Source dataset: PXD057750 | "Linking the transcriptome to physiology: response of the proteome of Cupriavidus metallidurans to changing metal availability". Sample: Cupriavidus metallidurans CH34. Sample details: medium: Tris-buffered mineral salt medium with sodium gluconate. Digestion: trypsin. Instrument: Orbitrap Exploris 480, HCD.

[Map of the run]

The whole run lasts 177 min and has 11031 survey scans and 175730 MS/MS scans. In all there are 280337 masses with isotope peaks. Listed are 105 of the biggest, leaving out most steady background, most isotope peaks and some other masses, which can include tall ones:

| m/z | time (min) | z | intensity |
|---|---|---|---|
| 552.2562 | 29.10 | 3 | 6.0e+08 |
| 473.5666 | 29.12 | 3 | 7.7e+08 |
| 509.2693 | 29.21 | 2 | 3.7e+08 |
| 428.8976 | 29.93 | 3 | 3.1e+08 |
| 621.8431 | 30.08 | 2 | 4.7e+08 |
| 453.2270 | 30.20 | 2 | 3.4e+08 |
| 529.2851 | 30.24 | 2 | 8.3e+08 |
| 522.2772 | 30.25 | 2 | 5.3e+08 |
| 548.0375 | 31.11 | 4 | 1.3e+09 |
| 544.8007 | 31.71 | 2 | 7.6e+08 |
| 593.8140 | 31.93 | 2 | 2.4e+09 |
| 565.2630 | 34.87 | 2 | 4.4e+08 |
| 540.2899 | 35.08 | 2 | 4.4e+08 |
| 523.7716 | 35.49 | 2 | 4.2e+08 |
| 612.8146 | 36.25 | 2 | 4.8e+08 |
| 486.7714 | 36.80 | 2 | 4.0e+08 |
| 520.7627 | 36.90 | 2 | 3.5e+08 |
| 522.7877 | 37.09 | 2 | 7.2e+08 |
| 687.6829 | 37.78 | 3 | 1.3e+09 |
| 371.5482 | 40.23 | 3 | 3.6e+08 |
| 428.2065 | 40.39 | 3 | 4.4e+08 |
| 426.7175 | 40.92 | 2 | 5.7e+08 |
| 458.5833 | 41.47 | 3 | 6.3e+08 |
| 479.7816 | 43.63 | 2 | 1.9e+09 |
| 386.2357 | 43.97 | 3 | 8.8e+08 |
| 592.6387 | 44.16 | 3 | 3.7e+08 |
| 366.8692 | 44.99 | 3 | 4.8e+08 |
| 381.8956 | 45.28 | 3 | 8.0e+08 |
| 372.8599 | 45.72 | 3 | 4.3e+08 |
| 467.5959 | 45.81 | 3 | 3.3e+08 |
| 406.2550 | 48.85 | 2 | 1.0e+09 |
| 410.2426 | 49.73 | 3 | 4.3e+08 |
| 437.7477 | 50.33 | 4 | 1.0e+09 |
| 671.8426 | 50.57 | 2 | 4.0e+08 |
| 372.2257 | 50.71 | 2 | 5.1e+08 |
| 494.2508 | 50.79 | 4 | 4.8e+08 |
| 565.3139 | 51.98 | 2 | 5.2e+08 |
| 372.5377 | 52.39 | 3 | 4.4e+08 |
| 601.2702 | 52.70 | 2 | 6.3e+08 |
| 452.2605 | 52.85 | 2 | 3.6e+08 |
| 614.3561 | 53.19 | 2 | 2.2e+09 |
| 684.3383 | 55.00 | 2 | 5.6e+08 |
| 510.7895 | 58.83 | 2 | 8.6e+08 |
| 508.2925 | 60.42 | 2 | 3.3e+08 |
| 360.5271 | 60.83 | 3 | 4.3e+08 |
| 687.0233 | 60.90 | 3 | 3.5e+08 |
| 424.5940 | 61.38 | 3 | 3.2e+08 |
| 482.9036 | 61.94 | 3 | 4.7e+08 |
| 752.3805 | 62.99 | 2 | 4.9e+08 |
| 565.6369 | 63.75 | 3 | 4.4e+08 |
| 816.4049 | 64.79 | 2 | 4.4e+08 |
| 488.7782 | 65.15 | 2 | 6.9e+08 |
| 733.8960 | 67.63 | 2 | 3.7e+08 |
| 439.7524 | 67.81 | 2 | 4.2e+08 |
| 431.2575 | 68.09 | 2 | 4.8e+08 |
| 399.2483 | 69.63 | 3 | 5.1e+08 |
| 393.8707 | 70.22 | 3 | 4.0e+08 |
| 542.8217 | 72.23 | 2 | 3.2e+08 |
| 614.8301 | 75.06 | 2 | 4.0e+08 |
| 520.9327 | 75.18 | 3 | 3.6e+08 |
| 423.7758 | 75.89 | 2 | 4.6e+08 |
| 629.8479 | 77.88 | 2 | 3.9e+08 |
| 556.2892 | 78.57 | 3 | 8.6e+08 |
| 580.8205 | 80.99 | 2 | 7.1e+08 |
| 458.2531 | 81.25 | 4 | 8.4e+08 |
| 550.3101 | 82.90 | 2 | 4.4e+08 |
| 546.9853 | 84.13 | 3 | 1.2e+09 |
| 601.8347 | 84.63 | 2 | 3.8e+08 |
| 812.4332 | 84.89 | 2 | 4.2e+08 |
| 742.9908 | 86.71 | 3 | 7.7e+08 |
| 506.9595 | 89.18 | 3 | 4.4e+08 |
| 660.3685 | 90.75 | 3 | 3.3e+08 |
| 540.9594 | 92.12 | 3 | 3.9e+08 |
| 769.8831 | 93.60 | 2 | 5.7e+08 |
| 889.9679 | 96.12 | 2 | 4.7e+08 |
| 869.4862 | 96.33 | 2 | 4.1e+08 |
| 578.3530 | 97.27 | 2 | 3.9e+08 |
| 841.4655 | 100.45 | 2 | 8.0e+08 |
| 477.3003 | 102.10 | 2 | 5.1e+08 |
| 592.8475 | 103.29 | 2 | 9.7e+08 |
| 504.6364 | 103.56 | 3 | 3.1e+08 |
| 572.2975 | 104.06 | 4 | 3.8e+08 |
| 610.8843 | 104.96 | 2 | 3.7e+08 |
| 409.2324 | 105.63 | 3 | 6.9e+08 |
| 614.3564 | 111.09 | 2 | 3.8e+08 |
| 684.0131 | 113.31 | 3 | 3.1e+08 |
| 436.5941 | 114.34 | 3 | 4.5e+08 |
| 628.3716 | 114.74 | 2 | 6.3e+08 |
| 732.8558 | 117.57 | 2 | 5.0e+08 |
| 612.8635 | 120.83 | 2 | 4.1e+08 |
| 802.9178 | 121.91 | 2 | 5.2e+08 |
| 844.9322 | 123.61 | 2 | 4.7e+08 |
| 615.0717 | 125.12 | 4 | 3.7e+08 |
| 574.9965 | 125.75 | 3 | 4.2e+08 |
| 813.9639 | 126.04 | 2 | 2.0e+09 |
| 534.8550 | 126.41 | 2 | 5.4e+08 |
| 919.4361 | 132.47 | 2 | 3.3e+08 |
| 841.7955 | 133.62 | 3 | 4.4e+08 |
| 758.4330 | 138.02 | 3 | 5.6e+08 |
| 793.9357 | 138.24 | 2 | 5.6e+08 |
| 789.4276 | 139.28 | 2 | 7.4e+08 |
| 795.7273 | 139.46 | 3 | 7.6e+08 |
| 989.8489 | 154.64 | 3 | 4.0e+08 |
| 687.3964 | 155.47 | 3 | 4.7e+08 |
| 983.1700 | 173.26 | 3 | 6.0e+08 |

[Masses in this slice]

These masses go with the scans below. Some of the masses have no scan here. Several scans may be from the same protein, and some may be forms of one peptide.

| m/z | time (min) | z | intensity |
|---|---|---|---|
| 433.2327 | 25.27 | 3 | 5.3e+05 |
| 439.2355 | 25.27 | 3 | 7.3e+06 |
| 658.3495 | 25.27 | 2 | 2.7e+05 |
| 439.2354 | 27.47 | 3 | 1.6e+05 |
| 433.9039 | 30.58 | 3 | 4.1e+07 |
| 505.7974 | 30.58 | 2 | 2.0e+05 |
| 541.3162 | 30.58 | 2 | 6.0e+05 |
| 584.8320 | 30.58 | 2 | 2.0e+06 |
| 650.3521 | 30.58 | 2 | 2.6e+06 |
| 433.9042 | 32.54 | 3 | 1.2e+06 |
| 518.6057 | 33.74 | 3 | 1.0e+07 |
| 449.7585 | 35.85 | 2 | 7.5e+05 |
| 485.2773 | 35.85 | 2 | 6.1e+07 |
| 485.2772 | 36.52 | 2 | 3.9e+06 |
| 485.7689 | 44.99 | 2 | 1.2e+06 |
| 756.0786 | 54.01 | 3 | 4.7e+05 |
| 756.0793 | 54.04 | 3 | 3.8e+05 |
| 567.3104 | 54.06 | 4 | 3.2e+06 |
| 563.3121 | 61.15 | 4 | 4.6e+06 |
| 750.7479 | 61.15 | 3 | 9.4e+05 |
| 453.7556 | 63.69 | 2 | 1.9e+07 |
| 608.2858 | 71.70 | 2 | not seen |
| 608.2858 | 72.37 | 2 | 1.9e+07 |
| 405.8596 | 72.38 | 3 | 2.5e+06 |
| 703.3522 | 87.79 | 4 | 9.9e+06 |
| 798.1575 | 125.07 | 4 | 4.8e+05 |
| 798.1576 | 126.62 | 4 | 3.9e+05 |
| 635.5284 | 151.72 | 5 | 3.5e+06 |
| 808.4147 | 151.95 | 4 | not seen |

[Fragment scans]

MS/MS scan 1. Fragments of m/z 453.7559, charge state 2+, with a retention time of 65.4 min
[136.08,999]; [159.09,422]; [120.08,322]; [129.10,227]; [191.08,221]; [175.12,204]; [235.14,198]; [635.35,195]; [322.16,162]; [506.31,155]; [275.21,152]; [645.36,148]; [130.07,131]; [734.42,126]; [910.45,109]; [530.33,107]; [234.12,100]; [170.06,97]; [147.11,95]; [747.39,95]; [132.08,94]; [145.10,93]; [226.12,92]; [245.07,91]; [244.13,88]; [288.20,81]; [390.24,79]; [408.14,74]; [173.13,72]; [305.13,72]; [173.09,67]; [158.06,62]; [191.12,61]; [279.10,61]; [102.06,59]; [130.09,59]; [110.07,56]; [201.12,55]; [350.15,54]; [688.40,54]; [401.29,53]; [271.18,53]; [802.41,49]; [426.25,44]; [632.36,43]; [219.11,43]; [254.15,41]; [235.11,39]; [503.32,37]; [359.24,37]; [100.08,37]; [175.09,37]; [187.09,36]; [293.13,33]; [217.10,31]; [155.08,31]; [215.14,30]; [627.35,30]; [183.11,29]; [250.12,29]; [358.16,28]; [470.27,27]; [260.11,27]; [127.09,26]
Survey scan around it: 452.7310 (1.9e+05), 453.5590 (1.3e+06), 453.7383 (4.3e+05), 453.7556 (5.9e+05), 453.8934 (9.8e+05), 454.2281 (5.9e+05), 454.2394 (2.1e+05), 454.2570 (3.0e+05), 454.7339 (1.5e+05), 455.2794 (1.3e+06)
Match: ATVEFALR (confidence 99%)
From: UTP--glucose-1-phosphate uridylyltransferase (galU, Q1LK18)
Fragment matches: E immonium (102.06), F immonium (120.08), a2 (145.10), b2-H2O (155.08), b2 (173.09), y1 (175.12), b3-H2O (254.15), y2-NH3 (271.18), y2 (288.20), y3 (359.24), y4 (506.31), y5 (635.35), y6 (734.42)
Further peaks fit a co-eluting peptide: VYWYDEIDKK/3 at m/z 453.56, with y1 (147.11), y2 (275.21), y3 (390.24), y4 (503.32), y5 (632.36), y6 (747.39), y7 (910.45)

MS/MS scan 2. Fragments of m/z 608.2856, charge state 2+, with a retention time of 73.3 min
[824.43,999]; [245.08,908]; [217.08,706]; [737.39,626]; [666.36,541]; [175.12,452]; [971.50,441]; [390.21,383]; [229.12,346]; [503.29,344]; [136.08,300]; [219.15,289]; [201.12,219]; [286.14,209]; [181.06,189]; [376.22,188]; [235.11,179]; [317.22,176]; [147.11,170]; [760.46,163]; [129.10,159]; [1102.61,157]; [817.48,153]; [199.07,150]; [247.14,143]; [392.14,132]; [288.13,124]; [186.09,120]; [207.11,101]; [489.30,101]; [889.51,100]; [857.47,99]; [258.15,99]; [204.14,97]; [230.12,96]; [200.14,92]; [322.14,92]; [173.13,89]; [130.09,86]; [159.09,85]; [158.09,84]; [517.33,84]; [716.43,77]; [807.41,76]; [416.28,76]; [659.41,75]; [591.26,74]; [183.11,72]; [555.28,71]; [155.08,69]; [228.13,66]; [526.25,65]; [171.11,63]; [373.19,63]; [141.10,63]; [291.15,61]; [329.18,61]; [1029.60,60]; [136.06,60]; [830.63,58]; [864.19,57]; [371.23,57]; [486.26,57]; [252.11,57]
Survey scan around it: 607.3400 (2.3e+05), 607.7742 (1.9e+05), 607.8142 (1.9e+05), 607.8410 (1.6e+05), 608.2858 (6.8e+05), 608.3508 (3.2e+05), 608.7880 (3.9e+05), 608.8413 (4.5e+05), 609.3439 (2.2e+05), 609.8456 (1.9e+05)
Match: DEFSAYLSQR (confidence 99%)
From: UTP--glucose-1-phosphate uridylyltransferase (galU, Q1LK18)
Fragment matches: Y immonium (136.08), y1-NH3 (158.09), LS-CO internal (173.13), y1 (175.12), LS-H2O internal (183.11), LS internal (201.12), FS-CO internal (207.11), a2 (217.08), FS internal (235.11), b2 (245.08), SAY internal (322.14), LSQ internal (329.18), y3-NH3 (373.19), y3 (390.21), b3 (392.14), y4-NH3 (486.26), y4 (503.29), y5 (666.36), y6 (737.39), y7-NH3 (807.41), y7 (824.43), y8 (971.50)

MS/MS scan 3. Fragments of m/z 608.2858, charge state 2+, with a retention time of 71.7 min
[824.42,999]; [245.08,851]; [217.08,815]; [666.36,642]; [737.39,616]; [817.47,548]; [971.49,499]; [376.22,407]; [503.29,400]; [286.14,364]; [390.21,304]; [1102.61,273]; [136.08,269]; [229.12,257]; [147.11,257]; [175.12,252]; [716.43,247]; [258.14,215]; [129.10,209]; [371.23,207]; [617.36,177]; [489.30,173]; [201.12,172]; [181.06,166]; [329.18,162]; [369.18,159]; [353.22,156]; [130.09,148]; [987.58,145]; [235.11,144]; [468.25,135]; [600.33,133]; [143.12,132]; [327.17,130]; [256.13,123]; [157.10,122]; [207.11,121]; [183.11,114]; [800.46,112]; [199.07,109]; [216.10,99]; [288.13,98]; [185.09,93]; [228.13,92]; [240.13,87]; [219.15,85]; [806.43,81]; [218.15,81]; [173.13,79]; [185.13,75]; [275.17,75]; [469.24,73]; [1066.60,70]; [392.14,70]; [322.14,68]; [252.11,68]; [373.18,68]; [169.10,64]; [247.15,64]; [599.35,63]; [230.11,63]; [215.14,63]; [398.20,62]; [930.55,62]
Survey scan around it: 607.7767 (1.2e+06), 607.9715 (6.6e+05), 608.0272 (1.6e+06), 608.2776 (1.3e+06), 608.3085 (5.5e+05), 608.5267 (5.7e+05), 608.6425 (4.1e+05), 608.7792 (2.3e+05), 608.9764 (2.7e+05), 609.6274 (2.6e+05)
The same precursor as scan 2, but 2 min earlier. Shared peaks include scan 2's b3, y1, y3, y4, y5, y6, y7 and y8.
Match: DEFSAYLSQR (confidence 99%)
From: UTP--glucose-1-phosphate uridylyltransferase (galU, Q1LK18)
Fragment matches: Y immonium (136.08), LS-CO internal (173.13), y1 (175.12), LS-H2O internal (183.11), LS internal (201.12), FS-CO internal (207.11), SQ internal (216.10), a2 (217.08), FS internal (235.11), b2 (245.08), SAY internal (322.14), LSQ internal (329.18), y3-NH3 (373.18), y3 (390.21), b3 (392.14), y4 (503.29), y5 (666.36), y6 (737.39), y7-H2O (806.43), y7 (824.42), y8 (971.49)

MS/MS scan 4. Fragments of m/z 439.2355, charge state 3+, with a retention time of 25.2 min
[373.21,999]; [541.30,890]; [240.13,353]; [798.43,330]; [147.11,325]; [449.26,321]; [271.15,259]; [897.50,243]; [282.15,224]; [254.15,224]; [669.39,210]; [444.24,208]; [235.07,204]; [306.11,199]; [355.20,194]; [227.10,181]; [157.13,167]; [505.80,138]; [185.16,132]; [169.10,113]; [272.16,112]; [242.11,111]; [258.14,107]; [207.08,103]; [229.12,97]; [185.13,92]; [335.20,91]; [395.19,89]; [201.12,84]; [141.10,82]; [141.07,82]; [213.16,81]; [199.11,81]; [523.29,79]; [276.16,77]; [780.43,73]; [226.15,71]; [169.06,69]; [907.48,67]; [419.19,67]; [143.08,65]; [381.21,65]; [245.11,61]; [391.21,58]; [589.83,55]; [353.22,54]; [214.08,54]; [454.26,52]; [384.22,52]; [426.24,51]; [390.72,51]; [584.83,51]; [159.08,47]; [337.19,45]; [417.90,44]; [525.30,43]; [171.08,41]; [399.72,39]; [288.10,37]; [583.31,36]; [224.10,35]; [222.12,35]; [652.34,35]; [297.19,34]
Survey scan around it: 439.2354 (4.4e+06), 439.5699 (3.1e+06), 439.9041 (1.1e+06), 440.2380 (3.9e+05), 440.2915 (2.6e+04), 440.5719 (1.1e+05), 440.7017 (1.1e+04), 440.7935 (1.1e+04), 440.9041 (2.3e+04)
Match: M[+15.9949]SAIVEKPAPEK (confidence 99%)
From: UTP--glucose-1-phosphate uridylyltransferase (galU, Q1LK18)
Fragment matches: SA-H2O internal (141.07), PA-CO internal (141.10), y1 (147.11), AI-CO internal (157.13), SA internal (159.08), PA internal (169.10), b2-CH4SO (171.08), AI internal (185.13), IV-CO internal (185.16), PE-CO internal (199.11), VE-CO internal (201.12), a2 (207.08), IV internal (213.16), KP internal (226.15), PE internal (227.10), VE internal (229.12), b2 (235.07), b3-CH4SO (242.11), SAI-H2O internal (254.15), y2-H2O (258.14), y5++ (271.15), SAI internal (272.16), y2 (276.16), b3-H2O (288.10), KPA internal (297.19), b3 (306.11), y6++ (335.20), y3-H2O (355.20), y3 (373.21), y7-H2O++ (390.72), y7-NH3++ (391.21), PAPE internal (395.19), y7++ (399.72), prec-CH4SO+++ (417.90), b4 (419.19), y4-H2O (426.24), y4 (444.24), y8++ (449.26), b5-CH4SO (454.26), y9++ (505.80), y5-H2O (523.29), y5 (541.30), b6-CH4SO (583.31), y11++ (584.83), y6 (669.39), y7-H2O (780.43), y7 (798.43), y8 (897.50)

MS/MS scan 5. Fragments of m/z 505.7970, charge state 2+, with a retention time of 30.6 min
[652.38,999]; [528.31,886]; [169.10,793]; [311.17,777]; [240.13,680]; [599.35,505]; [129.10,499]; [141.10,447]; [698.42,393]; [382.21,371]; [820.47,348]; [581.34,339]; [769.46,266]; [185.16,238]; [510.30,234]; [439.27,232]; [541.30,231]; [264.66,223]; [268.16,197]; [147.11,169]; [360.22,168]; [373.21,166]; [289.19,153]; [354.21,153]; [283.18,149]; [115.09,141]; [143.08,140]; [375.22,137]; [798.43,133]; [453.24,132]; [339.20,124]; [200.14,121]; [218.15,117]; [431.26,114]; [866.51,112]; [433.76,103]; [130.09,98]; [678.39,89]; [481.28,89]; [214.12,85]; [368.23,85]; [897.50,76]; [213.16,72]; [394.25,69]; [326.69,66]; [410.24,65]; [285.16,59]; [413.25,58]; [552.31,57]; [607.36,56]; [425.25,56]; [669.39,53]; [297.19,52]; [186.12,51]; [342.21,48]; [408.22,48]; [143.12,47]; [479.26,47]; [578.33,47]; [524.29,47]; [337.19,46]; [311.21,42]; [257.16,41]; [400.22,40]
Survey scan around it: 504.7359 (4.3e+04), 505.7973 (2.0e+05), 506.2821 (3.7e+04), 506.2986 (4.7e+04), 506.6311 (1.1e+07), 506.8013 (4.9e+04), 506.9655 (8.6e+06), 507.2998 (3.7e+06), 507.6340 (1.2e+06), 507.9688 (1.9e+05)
Relative to scan 4, this peptide measures about 305.11 Da lighter. Shared peaks include that scan's y1, y3, y5, y6, y7 and y8.
Match: IVEKPAPEK (confidence 99%)
From: UTP--glucose-1-phosphate uridylyltransferase (galU, Q1LK18)
Fragment matches: y1-H2O (129.10), y1-NH3 (130.09), y1 (147.11), a2 (185.16), b2 (213.16), y6-NH3++ (326.69), b7++ (368.23), y3 (373.21), y5 (541.30), y6-NH3 (652.38), y6 (669.39), y7 (798.43), y8 (897.50)

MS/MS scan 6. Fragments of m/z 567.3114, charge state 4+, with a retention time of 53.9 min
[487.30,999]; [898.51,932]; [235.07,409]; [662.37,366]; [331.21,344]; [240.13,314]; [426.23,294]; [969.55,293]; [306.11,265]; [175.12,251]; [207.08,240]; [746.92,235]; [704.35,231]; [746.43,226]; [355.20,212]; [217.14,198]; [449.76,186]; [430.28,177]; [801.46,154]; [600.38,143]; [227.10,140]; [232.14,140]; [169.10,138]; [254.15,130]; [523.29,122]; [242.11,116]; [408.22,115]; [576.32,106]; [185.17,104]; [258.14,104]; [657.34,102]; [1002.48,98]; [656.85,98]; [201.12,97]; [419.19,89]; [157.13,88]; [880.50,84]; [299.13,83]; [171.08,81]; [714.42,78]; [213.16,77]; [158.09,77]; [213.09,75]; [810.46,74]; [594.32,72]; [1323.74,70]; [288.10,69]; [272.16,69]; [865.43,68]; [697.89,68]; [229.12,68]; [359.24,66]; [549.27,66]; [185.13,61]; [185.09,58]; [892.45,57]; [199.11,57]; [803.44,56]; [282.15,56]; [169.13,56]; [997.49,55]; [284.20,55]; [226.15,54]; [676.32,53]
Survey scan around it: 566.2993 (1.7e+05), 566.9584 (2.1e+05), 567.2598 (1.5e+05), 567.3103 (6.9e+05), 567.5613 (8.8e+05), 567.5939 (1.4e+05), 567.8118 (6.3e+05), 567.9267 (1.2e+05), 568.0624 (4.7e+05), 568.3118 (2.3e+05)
Against scan 4, this peptide measures about 950.53 Da heavier. Recurring here: scan 4's b2, b3 and b4. Shifted by that mass, divided by the ion's charge: scan 4's y3 to 1323.74 (y13 here), y5++ to 746.43 (y15++ here), y6++ to 810.46 (y16++ here).
Match: M[+15.9949]SAIVEKPAPEKAPSNLGVVGR (confidence 99%)
From: UTP--glucose-1-phosphate uridylyltransferase (galU, Q1LK18)
Fragment matches: AI-CO internal (157.13), y1-NH3 (158.09), PA internal (169.10), b2-CH4SO (171.08), y1 (175.12), PS internal (185.09), AI internal (185.13), IV-CO internal (185.17), PE-CO internal (199.11), VE-CO internal (201.12), a2 (207.08), IV internal (213.16), KP internal (226.15), PE internal (227.10), VE internal (229.12), y2 (232.14), b2 (235.07), EK-H2O internal (240.13), b3-CH4SO (242.11), SAI-H2O internal (254.15), EK internal (258.14), SAI internal (272.16), AIV internal (284.20), b3-H2O (288.10), PSN internal (299.13), b3 (306.11), y3 (331.21), b4-CH4SO (355.20), b4 (419.19), EKPA internal (426.23), y4 (430.28), y9++ (449.76), y5 (487.30), PAPEK internal (523.29), y6 (600.38), y13++ (662.37), y14++ (697.89), y7 (714.42), y15++ (746.43), y15++ M+1 (746.92), y8 (801.46), y16++ (810.46), y9-H2O (880.50), y9 (898.51), y10 (969.55), y13 (1323.74)

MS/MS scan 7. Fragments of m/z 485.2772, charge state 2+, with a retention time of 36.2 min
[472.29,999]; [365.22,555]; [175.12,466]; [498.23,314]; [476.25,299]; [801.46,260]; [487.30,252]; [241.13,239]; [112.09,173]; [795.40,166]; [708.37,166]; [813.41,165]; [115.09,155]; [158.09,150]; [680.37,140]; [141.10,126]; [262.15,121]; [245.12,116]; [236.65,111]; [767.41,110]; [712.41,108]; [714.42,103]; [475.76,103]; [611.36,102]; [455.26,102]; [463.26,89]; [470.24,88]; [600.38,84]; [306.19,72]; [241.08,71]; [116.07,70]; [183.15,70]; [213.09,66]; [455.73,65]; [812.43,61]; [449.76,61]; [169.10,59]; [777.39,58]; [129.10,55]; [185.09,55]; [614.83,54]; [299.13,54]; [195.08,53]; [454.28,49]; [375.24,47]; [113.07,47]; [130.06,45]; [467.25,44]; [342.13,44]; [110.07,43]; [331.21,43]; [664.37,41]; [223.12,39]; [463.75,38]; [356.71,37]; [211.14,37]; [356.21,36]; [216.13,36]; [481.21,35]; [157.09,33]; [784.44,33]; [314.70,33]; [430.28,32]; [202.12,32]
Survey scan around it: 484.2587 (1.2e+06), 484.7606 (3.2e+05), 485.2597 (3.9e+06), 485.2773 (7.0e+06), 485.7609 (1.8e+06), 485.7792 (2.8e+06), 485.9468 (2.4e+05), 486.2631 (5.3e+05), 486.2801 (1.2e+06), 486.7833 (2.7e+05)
Against scan 6, this peptide measures about 1296.68 Da lighter. The peaks in common include that scan's y1, y3, y4, y5, y6, y7, y8 and y9++.
Match: APSNLGVVGR (confidence 99%)
From: UTP--glucose-1-phosphate uridylyltransferase (galU, Q1LK18)
Fragment matches: R-NH3 immonium (112.09), a2 (141.10), y1-NH3 (158.09), b2 (169.10), y1 (175.12), PSN internal (299.13), y3 (331.21), y4 (430.28), y9++ (449.76), y5 (487.30), y6 (600.38), y7 (714.42), y8 (801.46)

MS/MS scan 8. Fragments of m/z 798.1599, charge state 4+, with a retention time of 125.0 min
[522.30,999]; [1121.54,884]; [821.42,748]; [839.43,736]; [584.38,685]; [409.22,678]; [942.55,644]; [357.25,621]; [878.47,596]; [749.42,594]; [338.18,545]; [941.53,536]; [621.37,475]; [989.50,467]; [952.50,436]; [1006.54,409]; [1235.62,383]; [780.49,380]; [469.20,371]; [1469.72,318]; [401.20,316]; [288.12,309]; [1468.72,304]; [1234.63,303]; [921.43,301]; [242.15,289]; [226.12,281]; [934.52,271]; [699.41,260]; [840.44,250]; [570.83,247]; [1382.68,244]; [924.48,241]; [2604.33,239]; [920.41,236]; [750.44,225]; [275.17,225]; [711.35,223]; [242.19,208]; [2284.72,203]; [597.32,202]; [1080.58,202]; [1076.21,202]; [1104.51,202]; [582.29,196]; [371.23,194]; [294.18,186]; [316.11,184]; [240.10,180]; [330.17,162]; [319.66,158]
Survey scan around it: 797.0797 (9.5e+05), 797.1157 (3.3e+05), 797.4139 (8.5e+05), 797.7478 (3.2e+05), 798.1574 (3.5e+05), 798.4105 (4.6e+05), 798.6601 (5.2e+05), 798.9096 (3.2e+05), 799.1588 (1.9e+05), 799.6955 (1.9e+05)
Match: ELKPGAGGEIQLTDAIQSM[+15.9949]LDQEQVLAYR (confidence 99%)
From: UTP--glucose-1-phosphate uridylyltransferase (galU, Q1LK18)
Fragment matches: PGA internal (226.12), IQ internal (242.15), TDA internal (288.12), y2 (338.18), b3 (371.23), LTDA internal (401.20), y3 (409.22), PGAGGE internal (469.20), y4 (522.30), y5 (621.37), y6 (749.42), b9-H2O (821.42), b9 (839.43), y7 (878.47), b10-H2O (934.52), b10 (952.50), y8-NH3 (989.50), y8 (1006.54), b11 (1080.58), y9 (1121.54), y10 (1234.63), y10 M+1 (1235.62), b26-NH3++ (1382.68), y12 (1468.72), y12 M+1 (1469.72)

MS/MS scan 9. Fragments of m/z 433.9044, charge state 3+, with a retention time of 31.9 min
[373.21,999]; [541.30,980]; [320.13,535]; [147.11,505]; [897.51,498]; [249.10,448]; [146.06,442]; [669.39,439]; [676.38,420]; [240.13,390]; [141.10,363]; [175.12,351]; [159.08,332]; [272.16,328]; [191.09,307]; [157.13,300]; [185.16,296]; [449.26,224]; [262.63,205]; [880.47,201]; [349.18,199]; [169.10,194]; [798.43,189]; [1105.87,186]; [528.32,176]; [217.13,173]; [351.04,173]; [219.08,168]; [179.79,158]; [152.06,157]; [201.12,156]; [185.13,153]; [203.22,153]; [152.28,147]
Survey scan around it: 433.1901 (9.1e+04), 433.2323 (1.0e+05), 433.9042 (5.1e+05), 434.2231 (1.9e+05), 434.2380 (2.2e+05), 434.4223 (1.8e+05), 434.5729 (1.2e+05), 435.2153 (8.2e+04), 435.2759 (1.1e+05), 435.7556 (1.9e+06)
Against scan 4, this peptide measures about 15.99 Da lighter. Shared peaks include that scan's y1, y3, y5, y6, y7, y8 and y8++. Shifted by that mass: that scan's b2 to 219.08.
Match: MSAIVEKPAPEK (confidence 99%)
From: UTP--glucose-1-phosphate uridylyltransferase (galU, Q1LK18)
Fragment matches: PA-CO internal (141.10), y1 (147.11), AI-CO internal (157.13), SA internal (159.08), PA internal (169.10), AI internal (185.13), a2 (191.09), b2 (219.08), SAI internal (272.16), y3 (373.21), y8++ (449.26), y5 (541.30), y6 (669.39), y7 (798.43), y8 (897.51)

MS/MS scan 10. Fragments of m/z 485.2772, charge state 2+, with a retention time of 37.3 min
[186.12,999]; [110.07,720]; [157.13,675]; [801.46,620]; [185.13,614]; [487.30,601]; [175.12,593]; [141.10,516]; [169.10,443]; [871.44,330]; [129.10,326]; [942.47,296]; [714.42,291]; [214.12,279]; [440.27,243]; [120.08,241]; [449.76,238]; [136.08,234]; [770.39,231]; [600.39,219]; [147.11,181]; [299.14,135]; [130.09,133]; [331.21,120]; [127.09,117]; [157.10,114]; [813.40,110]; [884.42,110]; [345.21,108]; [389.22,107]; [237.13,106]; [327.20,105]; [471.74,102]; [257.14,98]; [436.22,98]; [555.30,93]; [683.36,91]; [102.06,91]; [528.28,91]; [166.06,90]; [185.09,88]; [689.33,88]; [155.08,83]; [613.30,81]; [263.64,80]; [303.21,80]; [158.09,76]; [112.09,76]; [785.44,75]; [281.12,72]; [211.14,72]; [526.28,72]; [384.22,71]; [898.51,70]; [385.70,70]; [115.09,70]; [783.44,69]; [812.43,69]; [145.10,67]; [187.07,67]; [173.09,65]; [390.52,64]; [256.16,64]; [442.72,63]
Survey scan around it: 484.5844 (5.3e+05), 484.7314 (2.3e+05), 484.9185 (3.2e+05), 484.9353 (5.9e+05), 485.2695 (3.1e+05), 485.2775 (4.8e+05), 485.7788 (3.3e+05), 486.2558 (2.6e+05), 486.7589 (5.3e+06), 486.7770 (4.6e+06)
Same precursor as scan 7. Shared peaks include scan 7's b2, y1, y3, y5, y6, y7, y8 and y9++.
Match: APSNLGVVGR (confidence 99%)
From: UTP--glucose-1-phosphate uridylyltransferase (galU, Q1LK18)
Fragment matches: R-NH3 immonium (112.09), a2 (141.10), y1-NH3 (158.09), b2 (169.10), y1 (175.12), GVV internal (256.16), PSN-H2O internal (281.12), PSN internal (299.14), y3 (331.21), NLGV internal (384.22), y9++ (449.76), y5 (487.30), y6 (600.39), y7 (714.42), y8-H2O (783.44), y8 (801.46), y9 (898.51)

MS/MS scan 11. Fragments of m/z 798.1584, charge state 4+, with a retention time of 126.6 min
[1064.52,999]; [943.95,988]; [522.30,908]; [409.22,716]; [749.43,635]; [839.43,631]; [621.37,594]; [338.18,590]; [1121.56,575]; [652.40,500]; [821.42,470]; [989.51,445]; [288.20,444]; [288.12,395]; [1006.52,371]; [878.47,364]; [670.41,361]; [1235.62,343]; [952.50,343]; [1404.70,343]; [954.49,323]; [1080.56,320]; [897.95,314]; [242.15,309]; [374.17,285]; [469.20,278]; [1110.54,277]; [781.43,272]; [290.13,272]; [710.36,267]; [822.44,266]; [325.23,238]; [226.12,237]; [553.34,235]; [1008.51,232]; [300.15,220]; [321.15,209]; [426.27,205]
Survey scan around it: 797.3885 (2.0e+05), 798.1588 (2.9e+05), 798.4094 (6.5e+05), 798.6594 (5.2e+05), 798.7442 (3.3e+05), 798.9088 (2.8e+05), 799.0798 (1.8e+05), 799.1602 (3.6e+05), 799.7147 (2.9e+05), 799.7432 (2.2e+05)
The same precursor as scan 8, but 2 min later. The peaks in common include scan 8's y2, y3, y4, y5, y6, y7, y8 and y9.
Match: ELKPGAGGEIQLTDAIQSM[+15.9949]LDQEQVLAYR (confidence 90%)
From: UTP--glucose-1-phosphate uridylyltransferase (galU, Q1LK18)
Fragment matches: PGA internal (226.12), IQ internal (242.15), TDA internal (288.12), GEI internal (300.15), y2-NH3 (321.15), y2 (338.18), y3 (409.22), PGAGGE internal (469.20), y4 (522.30), y5 (621.37), y6 (749.43), b9-H2O (821.42), b9 (839.43), y7 (878.47), b10 (952.50), y8-NH3 (989.51), y8 (1006.52), b11 (1080.56), y19-H2O++ (1110.54), y9 (1121.56), y12-CH4SO (1404.70)

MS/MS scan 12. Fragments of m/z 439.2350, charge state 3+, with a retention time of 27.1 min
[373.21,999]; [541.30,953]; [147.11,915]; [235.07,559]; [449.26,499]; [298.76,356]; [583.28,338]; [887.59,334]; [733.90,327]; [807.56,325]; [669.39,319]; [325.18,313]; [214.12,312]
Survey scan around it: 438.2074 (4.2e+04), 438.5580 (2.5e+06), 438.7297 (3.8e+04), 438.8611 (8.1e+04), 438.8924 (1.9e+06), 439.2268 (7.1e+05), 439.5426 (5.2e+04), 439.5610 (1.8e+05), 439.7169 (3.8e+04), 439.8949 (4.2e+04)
The same precursor as scan 4, but 2 min later. Shared peaks include that scan's b2, y1, y3, y5, y6 and y8++.
Match: M[+15.9949]SAIVEKPAPEK (confidence 99%)
From: UTP--glucose-1-phosphate uridylyltransferase (galU, Q1LK18)
Fragment matches: y1 (147.11), b2 (235.07), y3 (373.21), y8++ (449.26), y5 (541.30), y6 (669.39)

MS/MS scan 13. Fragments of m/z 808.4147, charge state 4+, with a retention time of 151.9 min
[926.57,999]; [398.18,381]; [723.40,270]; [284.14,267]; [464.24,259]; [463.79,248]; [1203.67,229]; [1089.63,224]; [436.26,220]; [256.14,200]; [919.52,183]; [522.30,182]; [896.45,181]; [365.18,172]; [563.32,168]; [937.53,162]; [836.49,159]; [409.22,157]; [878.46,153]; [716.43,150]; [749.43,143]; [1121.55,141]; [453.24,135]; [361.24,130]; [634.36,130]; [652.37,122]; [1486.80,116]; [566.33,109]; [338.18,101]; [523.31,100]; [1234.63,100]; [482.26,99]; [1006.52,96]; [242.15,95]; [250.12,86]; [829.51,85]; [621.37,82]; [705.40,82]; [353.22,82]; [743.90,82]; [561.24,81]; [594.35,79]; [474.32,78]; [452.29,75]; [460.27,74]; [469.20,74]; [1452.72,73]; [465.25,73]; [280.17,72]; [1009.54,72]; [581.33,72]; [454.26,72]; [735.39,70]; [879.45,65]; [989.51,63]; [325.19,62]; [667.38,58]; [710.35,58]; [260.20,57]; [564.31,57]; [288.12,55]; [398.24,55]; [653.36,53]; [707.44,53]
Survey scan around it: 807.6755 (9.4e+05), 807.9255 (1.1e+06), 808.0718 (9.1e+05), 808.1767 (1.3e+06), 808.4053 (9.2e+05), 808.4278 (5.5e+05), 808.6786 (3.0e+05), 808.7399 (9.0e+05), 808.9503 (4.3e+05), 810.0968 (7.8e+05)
Match: [+57.0215]-ELKPGAGGEIQLTDAIQSMLDQEQVLAYR (confidence 15%) or ELK[+57.0215]PGAGGEIQLTDAIQSMLDQEQVLAYR (confidence 15%)
The peaks do not settle the modification site.
From: UTP--glucose-1-phosphate uridylyltransferase (galU, Q1LK18), if the peptide is right
Fragment matches, taking the likeliest candidate: y2 (338.18), y3 (409.22), y4 (522.30), b5-H2O (564.31), y5 (621.37), b6 (653.36), y6 (749.43), y7 (878.46), b9 (896.45), y8-NH3 (989.51), y8 (1006.52), b10 (1009.54), y9 (1121.55), y10 (1234.63), y12 (1452.72)

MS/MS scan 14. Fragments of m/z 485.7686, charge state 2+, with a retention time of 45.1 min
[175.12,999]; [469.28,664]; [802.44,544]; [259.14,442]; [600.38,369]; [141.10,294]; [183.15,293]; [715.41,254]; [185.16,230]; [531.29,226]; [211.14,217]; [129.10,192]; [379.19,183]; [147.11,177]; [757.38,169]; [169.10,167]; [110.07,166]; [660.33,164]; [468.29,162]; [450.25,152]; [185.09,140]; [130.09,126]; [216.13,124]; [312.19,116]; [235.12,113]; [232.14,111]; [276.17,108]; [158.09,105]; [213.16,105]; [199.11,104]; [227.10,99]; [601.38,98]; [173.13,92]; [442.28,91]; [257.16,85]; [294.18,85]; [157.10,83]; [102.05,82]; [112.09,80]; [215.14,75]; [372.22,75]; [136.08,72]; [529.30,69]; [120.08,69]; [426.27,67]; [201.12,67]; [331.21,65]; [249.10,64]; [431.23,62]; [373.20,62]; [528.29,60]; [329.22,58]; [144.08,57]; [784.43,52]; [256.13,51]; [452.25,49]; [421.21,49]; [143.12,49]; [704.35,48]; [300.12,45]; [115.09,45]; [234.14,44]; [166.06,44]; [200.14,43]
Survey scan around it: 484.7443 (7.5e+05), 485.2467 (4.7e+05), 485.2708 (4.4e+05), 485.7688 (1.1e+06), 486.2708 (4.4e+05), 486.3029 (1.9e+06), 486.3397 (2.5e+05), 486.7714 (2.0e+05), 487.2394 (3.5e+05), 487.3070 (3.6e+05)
Against scan 7, this peptide measures about 0.98 Da heavier. The peaks in common include scan 7's b2, y1, y3 and y6. Moved by the same mass, divided by the ion's charge: that scan's y7 to 715.41, y8 to 802.44, y9++ to 450.25.
Match: APSN[+0.9840]LGVVGR (confidence 99%)
From: UTP--glucose-1-phosphate uridylyltransferase (galU, Q1LK18)
Fragment matches: R-NH3 immonium (112.09), a2 (141.10), y1-NH3 (158.09), b2 (169.10), y1 (175.12), y2 (232.14), b3 (256.13), PSN[+0.9840] internal (300.12), y3 (331.21), y9++ (450.25), y6 (600.38), y7 (715.41), y8-H2O (784.43), y8 (802.44)

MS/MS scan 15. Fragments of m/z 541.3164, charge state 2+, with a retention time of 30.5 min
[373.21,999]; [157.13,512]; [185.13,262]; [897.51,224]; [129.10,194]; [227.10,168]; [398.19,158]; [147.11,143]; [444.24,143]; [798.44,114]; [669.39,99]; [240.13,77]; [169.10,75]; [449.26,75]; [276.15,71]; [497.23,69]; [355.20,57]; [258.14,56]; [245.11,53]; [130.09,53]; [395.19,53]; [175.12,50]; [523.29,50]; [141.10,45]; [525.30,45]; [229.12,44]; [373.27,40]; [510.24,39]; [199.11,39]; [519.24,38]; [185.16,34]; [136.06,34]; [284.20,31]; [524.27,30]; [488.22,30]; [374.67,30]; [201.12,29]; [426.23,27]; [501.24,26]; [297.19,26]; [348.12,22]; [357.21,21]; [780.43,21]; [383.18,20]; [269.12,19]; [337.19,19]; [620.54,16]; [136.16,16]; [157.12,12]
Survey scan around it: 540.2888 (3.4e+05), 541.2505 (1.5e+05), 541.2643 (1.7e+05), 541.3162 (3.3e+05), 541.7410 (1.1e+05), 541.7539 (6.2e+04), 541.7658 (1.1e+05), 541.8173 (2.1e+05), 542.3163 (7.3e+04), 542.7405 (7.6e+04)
Compared with scan 5, this peptide measures about 71.04 Da heavier. The two peak together, so the shorter may have broken off the longer in the ion source. The peaks in common include scan 5's y1, y3, y6, y7 and y8. Shifted by that mass: scan 5's b2 to 284.20 (b3 here).
Match: AIVEKPAPEK (confidence 99%)
From: UTP--glucose-1-phosphate uridylyltransferase (galU, Q1LK18)
Fragment matches: y1-H2O (129.10), y1-NH3 (130.09), PA-CO internal (141.10), y1 (147.11), a2 (157.13), PA internal (169.10), b2 (185.13), PE-CO internal (199.11), VE-CO internal (201.12), PE internal (227.10), VE internal (229.12), y2-H2O (258.14), y2 (276.15), b3 (284.20), KPA internal (297.19), y3-H2O (355.20), VEK internal (357.21), y3 (373.21), PAPE internal (395.19), y4-H2O (426.23), y4 (444.24), y8++ (449.26), y5-H2O (523.29), y5-NH3 (524.27), y6 (669.39), y7 (798.44), y8 (897.51)

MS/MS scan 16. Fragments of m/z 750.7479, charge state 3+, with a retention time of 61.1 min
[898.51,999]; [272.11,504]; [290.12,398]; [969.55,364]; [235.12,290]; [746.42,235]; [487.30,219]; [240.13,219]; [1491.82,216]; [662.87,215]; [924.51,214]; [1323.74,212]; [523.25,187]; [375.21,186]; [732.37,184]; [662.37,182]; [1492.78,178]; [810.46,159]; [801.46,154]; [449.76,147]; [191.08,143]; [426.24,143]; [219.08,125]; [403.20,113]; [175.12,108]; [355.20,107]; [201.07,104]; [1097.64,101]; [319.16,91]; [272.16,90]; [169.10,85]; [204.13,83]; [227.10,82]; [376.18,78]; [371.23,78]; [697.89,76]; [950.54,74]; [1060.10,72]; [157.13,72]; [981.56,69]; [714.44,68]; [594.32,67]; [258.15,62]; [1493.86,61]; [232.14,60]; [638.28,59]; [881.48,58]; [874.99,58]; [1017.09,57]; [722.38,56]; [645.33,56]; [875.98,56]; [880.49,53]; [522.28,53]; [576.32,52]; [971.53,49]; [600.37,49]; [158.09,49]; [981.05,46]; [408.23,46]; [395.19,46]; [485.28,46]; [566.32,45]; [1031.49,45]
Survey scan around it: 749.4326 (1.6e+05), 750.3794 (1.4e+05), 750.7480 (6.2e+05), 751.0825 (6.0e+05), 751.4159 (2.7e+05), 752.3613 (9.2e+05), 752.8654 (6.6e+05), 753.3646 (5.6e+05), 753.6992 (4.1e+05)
Relative to scan 6, this peptide measures about 15.99 Da lighter. Recurring here: scan 6's y9, y9++, y10, y13, y13++, y14++, y15++ and y16++. Shifted by that mass: that scan's b2 to 219.08, b3 to 290.12, b4 to 403.20.
Match: MSAIVEKPAPEKAPSNLGVVGR (confidence 99%)
From: UTP--glucose-1-phosphate uridylyltransferase (galU, Q1LK18)
Fragment matches: y1-NH3 (158.09), PA internal (169.10), y1 (175.12), a2 (191.08), b2-H2O (201.07), b2 (219.08), PE internal (227.10), y2 (232.14), EK-H2O internal (240.13), EK internal (258.15), b3-H2O (272.11), SAI internal (272.16), b3 (290.12), EKP internal (355.20), SAIV internal (371.23), a4 (375.21), PAPE internal (395.19), b4 (403.20), EKPA internal (426.24), y9++ (449.76), y10++ (485.28), y5 (487.30), y13++ (662.37), y13++ M+1 (662.87), y14++ (697.89), y7 (714.44), y15++ (746.42), y8 (801.46), y16++ (810.46), y17++ (874.99), y9-H2O (880.49), y9-NH3 (881.48), y9 (898.51), y18++ (924.51), y10 (969.55), y19++ (981.05), y19++ M+1 (981.56), y21++ (1060.10), y11 (1097.64), y13 (1323.74), y15 (1491.82)

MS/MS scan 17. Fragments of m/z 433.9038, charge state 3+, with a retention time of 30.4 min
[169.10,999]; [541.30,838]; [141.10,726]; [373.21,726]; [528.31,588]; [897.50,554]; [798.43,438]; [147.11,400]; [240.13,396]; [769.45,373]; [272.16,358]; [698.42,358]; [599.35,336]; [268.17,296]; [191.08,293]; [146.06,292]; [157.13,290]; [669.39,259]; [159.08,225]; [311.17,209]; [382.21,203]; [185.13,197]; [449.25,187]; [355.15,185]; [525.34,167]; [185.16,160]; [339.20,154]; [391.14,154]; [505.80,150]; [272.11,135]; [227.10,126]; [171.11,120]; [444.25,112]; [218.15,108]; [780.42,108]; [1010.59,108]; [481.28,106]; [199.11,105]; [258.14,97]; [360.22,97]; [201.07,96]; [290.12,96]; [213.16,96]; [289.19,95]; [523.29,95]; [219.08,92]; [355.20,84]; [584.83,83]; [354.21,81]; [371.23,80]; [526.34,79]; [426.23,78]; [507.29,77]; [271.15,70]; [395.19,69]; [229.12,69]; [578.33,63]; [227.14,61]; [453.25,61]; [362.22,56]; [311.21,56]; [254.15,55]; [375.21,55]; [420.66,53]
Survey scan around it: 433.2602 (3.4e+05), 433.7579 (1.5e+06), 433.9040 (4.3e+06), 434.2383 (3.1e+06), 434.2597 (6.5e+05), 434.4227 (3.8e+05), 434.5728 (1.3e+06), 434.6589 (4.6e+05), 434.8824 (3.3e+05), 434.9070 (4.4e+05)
The same precursor as scan 9, but 2 min earlier. The peaks in common include that scan's b2, y1, y3, y5, y6, y7, y8 and y8++.
Match: MSAIVEKPAPEK (confidence 99%)
From: UTP--glucose-1-phosphate uridylyltransferase (galU, Q1LK18)
Fragment matches: y1 (147.11), a2 (191.08), b2-H2O (201.07), b2 (219.08), SAI-H2O internal (254.15), y2-H2O (258.14), y5++ (271.15), b3-H2O (272.11), SAI internal (272.16), b3 (290.12), y3-H2O (355.20), SAIV internal (371.23), y3 (373.21), PAPE internal (395.19), y4-H2O (426.23), y4 (444.25), y8++ (449.25), y9++ (505.80), y5-H2O (523.29), y5 (541.30), y11++ (584.83), y6 (669.39), y7-H2O (780.42), y7 (798.43), y8 (897.50), y9 (1010.59)

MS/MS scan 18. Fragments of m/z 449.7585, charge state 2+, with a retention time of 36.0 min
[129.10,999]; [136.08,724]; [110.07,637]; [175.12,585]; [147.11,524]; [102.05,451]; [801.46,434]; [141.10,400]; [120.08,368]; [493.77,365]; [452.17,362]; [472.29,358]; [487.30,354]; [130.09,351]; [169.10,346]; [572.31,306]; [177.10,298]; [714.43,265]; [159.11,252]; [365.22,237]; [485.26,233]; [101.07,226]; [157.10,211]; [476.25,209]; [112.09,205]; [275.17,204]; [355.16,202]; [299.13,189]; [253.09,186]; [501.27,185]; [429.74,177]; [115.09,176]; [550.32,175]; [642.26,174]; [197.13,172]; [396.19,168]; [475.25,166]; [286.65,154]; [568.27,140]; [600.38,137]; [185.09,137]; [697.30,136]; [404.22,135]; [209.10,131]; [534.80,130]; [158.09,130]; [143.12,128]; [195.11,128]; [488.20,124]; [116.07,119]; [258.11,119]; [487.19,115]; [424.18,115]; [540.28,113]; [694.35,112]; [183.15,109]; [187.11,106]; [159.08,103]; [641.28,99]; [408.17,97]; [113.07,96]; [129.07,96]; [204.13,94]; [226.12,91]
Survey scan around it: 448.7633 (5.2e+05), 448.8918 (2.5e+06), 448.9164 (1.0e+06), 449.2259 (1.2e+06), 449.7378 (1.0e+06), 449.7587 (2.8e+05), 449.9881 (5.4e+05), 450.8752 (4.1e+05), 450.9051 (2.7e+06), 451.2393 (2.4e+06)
Compared with scan 7, this peptide measures about 71.04 Da lighter. The two peak together, so the shorter may have broken off the longer in the ion source. The peaks in common include scan 7's y1, y5, y6, y7 and y8.
Match: PSNLGVVGR (confidence 99%)
From: UTP--glucose-1-phosphate uridylyltransferase (galU, Q1LK18)
Fragment matches: R-NH3 immonium (112.09), a2 (157.10), y1-NH3 (158.09), y1 (175.12), b2 (185.09), b3 (299.13), y5 (487.30), y6 (600.38), y7 (714.43), y8 (801.46)

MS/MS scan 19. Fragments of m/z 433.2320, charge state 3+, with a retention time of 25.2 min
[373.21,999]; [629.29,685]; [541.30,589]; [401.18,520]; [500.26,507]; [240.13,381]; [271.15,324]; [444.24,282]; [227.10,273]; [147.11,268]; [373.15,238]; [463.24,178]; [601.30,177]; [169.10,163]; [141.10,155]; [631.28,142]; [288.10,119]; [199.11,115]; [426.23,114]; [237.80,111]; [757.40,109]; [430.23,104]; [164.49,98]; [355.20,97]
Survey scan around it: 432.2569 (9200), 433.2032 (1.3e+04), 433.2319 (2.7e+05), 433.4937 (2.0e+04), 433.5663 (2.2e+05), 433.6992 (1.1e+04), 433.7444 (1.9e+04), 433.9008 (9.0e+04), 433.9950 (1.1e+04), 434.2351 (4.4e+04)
Relative to scan 12, the neutral mass is about 18.01 Da lighter. Recurring here: scan 12's y1, y3 and y5.
Match: M[+15.9949]S[-18.0106]AIVEKPAPEK (confidence 75%) or M[+15.9949]SAIVE[-18.0106]KPAPEK (confidence 10%)
The peaks do not settle the modification site.
From: UTP--glucose-1-phosphate uridylyltransferase (galU, Q1LK18)
Fragment matches, taking the likeliest candidate: PA-CO internal (141.10), y1 (147.11), PA internal (169.10), PE-CO internal (199.11), PE internal (227.10), y5++ (271.15), b3 (288.10), y3-H2O (355.20), y3 (373.21), b4 (401.18), y4-H2O (426.23), y4 (444.24), b9++ (463.24), b5 (500.26), y5 (541.30), a6 (601.30), b6 (629.29)

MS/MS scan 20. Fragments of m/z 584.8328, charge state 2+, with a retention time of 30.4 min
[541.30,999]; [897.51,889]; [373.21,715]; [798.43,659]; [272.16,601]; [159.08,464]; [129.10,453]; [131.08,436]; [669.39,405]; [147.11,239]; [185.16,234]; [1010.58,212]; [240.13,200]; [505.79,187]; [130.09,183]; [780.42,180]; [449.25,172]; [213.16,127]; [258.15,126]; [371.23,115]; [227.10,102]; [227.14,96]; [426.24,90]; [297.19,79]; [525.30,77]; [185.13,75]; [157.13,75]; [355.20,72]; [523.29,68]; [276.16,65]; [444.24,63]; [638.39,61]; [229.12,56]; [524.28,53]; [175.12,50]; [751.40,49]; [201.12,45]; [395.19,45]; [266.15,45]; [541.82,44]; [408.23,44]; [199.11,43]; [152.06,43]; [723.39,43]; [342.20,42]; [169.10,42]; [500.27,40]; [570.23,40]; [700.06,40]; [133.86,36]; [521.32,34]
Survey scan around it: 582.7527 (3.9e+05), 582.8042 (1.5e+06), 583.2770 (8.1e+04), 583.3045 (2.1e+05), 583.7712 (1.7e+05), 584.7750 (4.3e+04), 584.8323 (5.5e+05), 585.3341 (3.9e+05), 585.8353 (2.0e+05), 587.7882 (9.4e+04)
Against scan 15, this peptide measures about 87.03 Da heavier. The two peak together, so the shorter may have broken off the longer in the ion source. The peaks in common include scan 15's y1, y2, y3, y4, y6, y7, y8 and y8++. Moved by the same mass: that scan's b2 to 272.16 (b3 here), b3 to 371.23 (b4 here).
Match: SAIVEKPAPEK (confidence 99%)
From: UTP--glucose-1-phosphate uridylyltransferase (galU, Q1LK18)
Fragment matches: y1-H2O (129.10), y1-NH3 (130.09), a2 (131.08), y1 (147.11), AI-CO internal (157.13), b2 (159.08), PA internal (169.10), AI internal (185.13), IV-CO internal (185.16), PE-CO internal (199.11), VE-CO internal (201.12), IV internal (213.16), PE internal (227.10), VE internal (229.12), y2-H2O (258.15), PAP internal (266.15), b3 (272.16), y2 (276.16), KPA internal (297.19), IVE internal (342.20), y3-H2O (355.20), b4 (371.23), y3 (373.21), PAPE internal (395.19), y4-H2O (426.24), y4 (444.24), y8++ (449.25), b5 (500.27), y9++ (505.79), y5-H2O (523.29), y5 (541.30), y6 (669.39), y7-H2O (780.42), y7 (798.43), y8 (897.51), y9 (1010.58)

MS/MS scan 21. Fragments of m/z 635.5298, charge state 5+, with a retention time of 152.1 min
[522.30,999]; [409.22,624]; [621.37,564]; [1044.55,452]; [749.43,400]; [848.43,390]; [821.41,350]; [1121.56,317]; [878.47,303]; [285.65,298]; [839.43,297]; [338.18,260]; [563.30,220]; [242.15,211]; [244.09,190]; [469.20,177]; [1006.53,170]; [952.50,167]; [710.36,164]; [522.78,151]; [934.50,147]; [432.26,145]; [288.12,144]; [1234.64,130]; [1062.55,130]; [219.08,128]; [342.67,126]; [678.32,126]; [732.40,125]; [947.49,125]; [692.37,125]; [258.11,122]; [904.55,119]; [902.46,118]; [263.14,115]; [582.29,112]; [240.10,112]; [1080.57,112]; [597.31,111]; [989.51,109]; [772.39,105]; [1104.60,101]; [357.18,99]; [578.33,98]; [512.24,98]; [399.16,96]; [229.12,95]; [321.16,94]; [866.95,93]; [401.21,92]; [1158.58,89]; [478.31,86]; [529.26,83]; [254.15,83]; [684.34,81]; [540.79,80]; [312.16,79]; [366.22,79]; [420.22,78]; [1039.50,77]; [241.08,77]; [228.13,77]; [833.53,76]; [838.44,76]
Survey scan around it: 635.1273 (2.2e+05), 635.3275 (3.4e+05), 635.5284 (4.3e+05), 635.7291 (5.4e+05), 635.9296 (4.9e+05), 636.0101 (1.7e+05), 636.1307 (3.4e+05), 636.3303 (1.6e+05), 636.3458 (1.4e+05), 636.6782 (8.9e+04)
Against scan 11, the neutral mass is about 15.99 Da lighter. Shared peaks include scan 11's y2, y3, y4, y5, y6, y7, y8 and y9.
Match: ELKPGAGGEIQLTDAIQSMLDQEQVLAYR (confidence 90%)
From: UTP--glucose-1-phosphate uridylyltransferase (galU, Q1LK18)
Fragment matches: SM internal (219.08), QV internal (228.13), LD internal (229.12), QE-H2O internal (240.10), IQ internal (242.15), DQ internal (244.09), b5-H2O++ (254.15), QE internal (258.11), TDA internal (288.12), y2-NH3 (321.16), y2 (338.18), LDQ internal (357.18), LTDA internal (401.21), y3 (409.22), PGAGGE internal (469.20), y4 (522.30), b11++ (540.79), b6-H2O (578.33), y5 (621.37), b8-H2O (692.37), y6-NH3 (732.40), y6 (749.43), b9-H2O (821.41), b9 (839.43), y7 (878.47), b10-H2O (934.50), b10 (952.50), y8-NH3 (989.51), y8 (1006.53), b11-H2O (1062.55), b11 (1080.57), y9 (1121.56), y10 (1234.64)

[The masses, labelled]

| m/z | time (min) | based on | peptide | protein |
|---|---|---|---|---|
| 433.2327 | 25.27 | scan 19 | M[+15.9949]S[-18.0106]AIVEKPAPEK (site uncertain) | galU |
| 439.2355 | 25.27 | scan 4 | M[+15.9949]SAIVEKPAPEK | galU |
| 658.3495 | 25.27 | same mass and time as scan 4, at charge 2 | M[+15.9949]SAIVEKPAPEK | galU |
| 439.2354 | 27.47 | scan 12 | M[+15.9949]SAIVEKPAPEK | galU |
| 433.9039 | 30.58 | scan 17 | MSAIVEKPAPEK | galU |
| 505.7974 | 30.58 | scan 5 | IVEKPAPEK | galU |
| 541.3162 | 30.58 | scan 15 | AIVEKPAPEK | galU |
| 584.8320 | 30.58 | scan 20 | SAIVEKPAPEK | galU |
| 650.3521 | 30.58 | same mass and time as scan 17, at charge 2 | MSAIVEKPAPEK | galU |
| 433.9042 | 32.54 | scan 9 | MSAIVEKPAPEK | galU |
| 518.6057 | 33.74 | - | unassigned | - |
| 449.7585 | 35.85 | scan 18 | PSNLGVVGR | galU |
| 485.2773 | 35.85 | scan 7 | APSNLGVVGR | galU |
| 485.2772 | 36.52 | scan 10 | APSNLGVVGR | galU |
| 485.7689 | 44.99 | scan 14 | APSN[+0.9840]LGVVGR | galU |
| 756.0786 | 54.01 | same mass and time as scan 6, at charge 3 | M[+15.9949]SAIVEKPAPEKAPSNLGVVGR | galU |
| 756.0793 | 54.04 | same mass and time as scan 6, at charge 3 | M[+15.9949]SAIVEKPAPEKAPSNLGVVGR | galU |
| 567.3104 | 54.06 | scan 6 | M[+15.9949]SAIVEKPAPEKAPSNLGVVGR | galU |
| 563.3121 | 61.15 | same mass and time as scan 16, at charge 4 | MSAIVEKPAPEKAPSNLGVVGR | galU |
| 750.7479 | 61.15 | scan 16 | MSAIVEKPAPEKAPSNLGVVGR | galU |
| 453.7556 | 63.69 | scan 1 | ATVEFALR | galU |
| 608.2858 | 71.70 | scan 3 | DEFSAYLSQR | galU |
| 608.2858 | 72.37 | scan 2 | DEFSAYLSQR | galU |
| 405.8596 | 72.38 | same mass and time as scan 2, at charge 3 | DEFSAYLSQR | galU |
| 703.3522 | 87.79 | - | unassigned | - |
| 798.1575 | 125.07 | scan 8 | ELKPGAGGEIQLTDAIQSM[+15.9949]LDQEQVLAYR | galU |
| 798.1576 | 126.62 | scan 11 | ELKPGAGGEIQLTDAIQSM[+15.9949]LDQEQVLAYR | galU |
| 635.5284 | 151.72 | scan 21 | ELKPGAGGEIQLTDAIQSMLDQEQVLAYR | galU |
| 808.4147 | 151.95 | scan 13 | [+57.0215]-ELKPGAGGEIQLTDAIQSMLDQEQVLAYR (only a guess) | galU, if the peptide is right |

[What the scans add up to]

- Scans 1, 2, 3, 4, 5, 6, 7, 8, 9, 10, 11, 12, 14, 15, 16, 17, 18, 19, 20 and 21: 10 peptides of UTP--glucose-1-phosphate uridylyltransferase (galU, Q1LK18). These scans cover residues 189-210, 223-251, 268-275 and 281-290 of its 299 residues. Scan 13 may belong here too.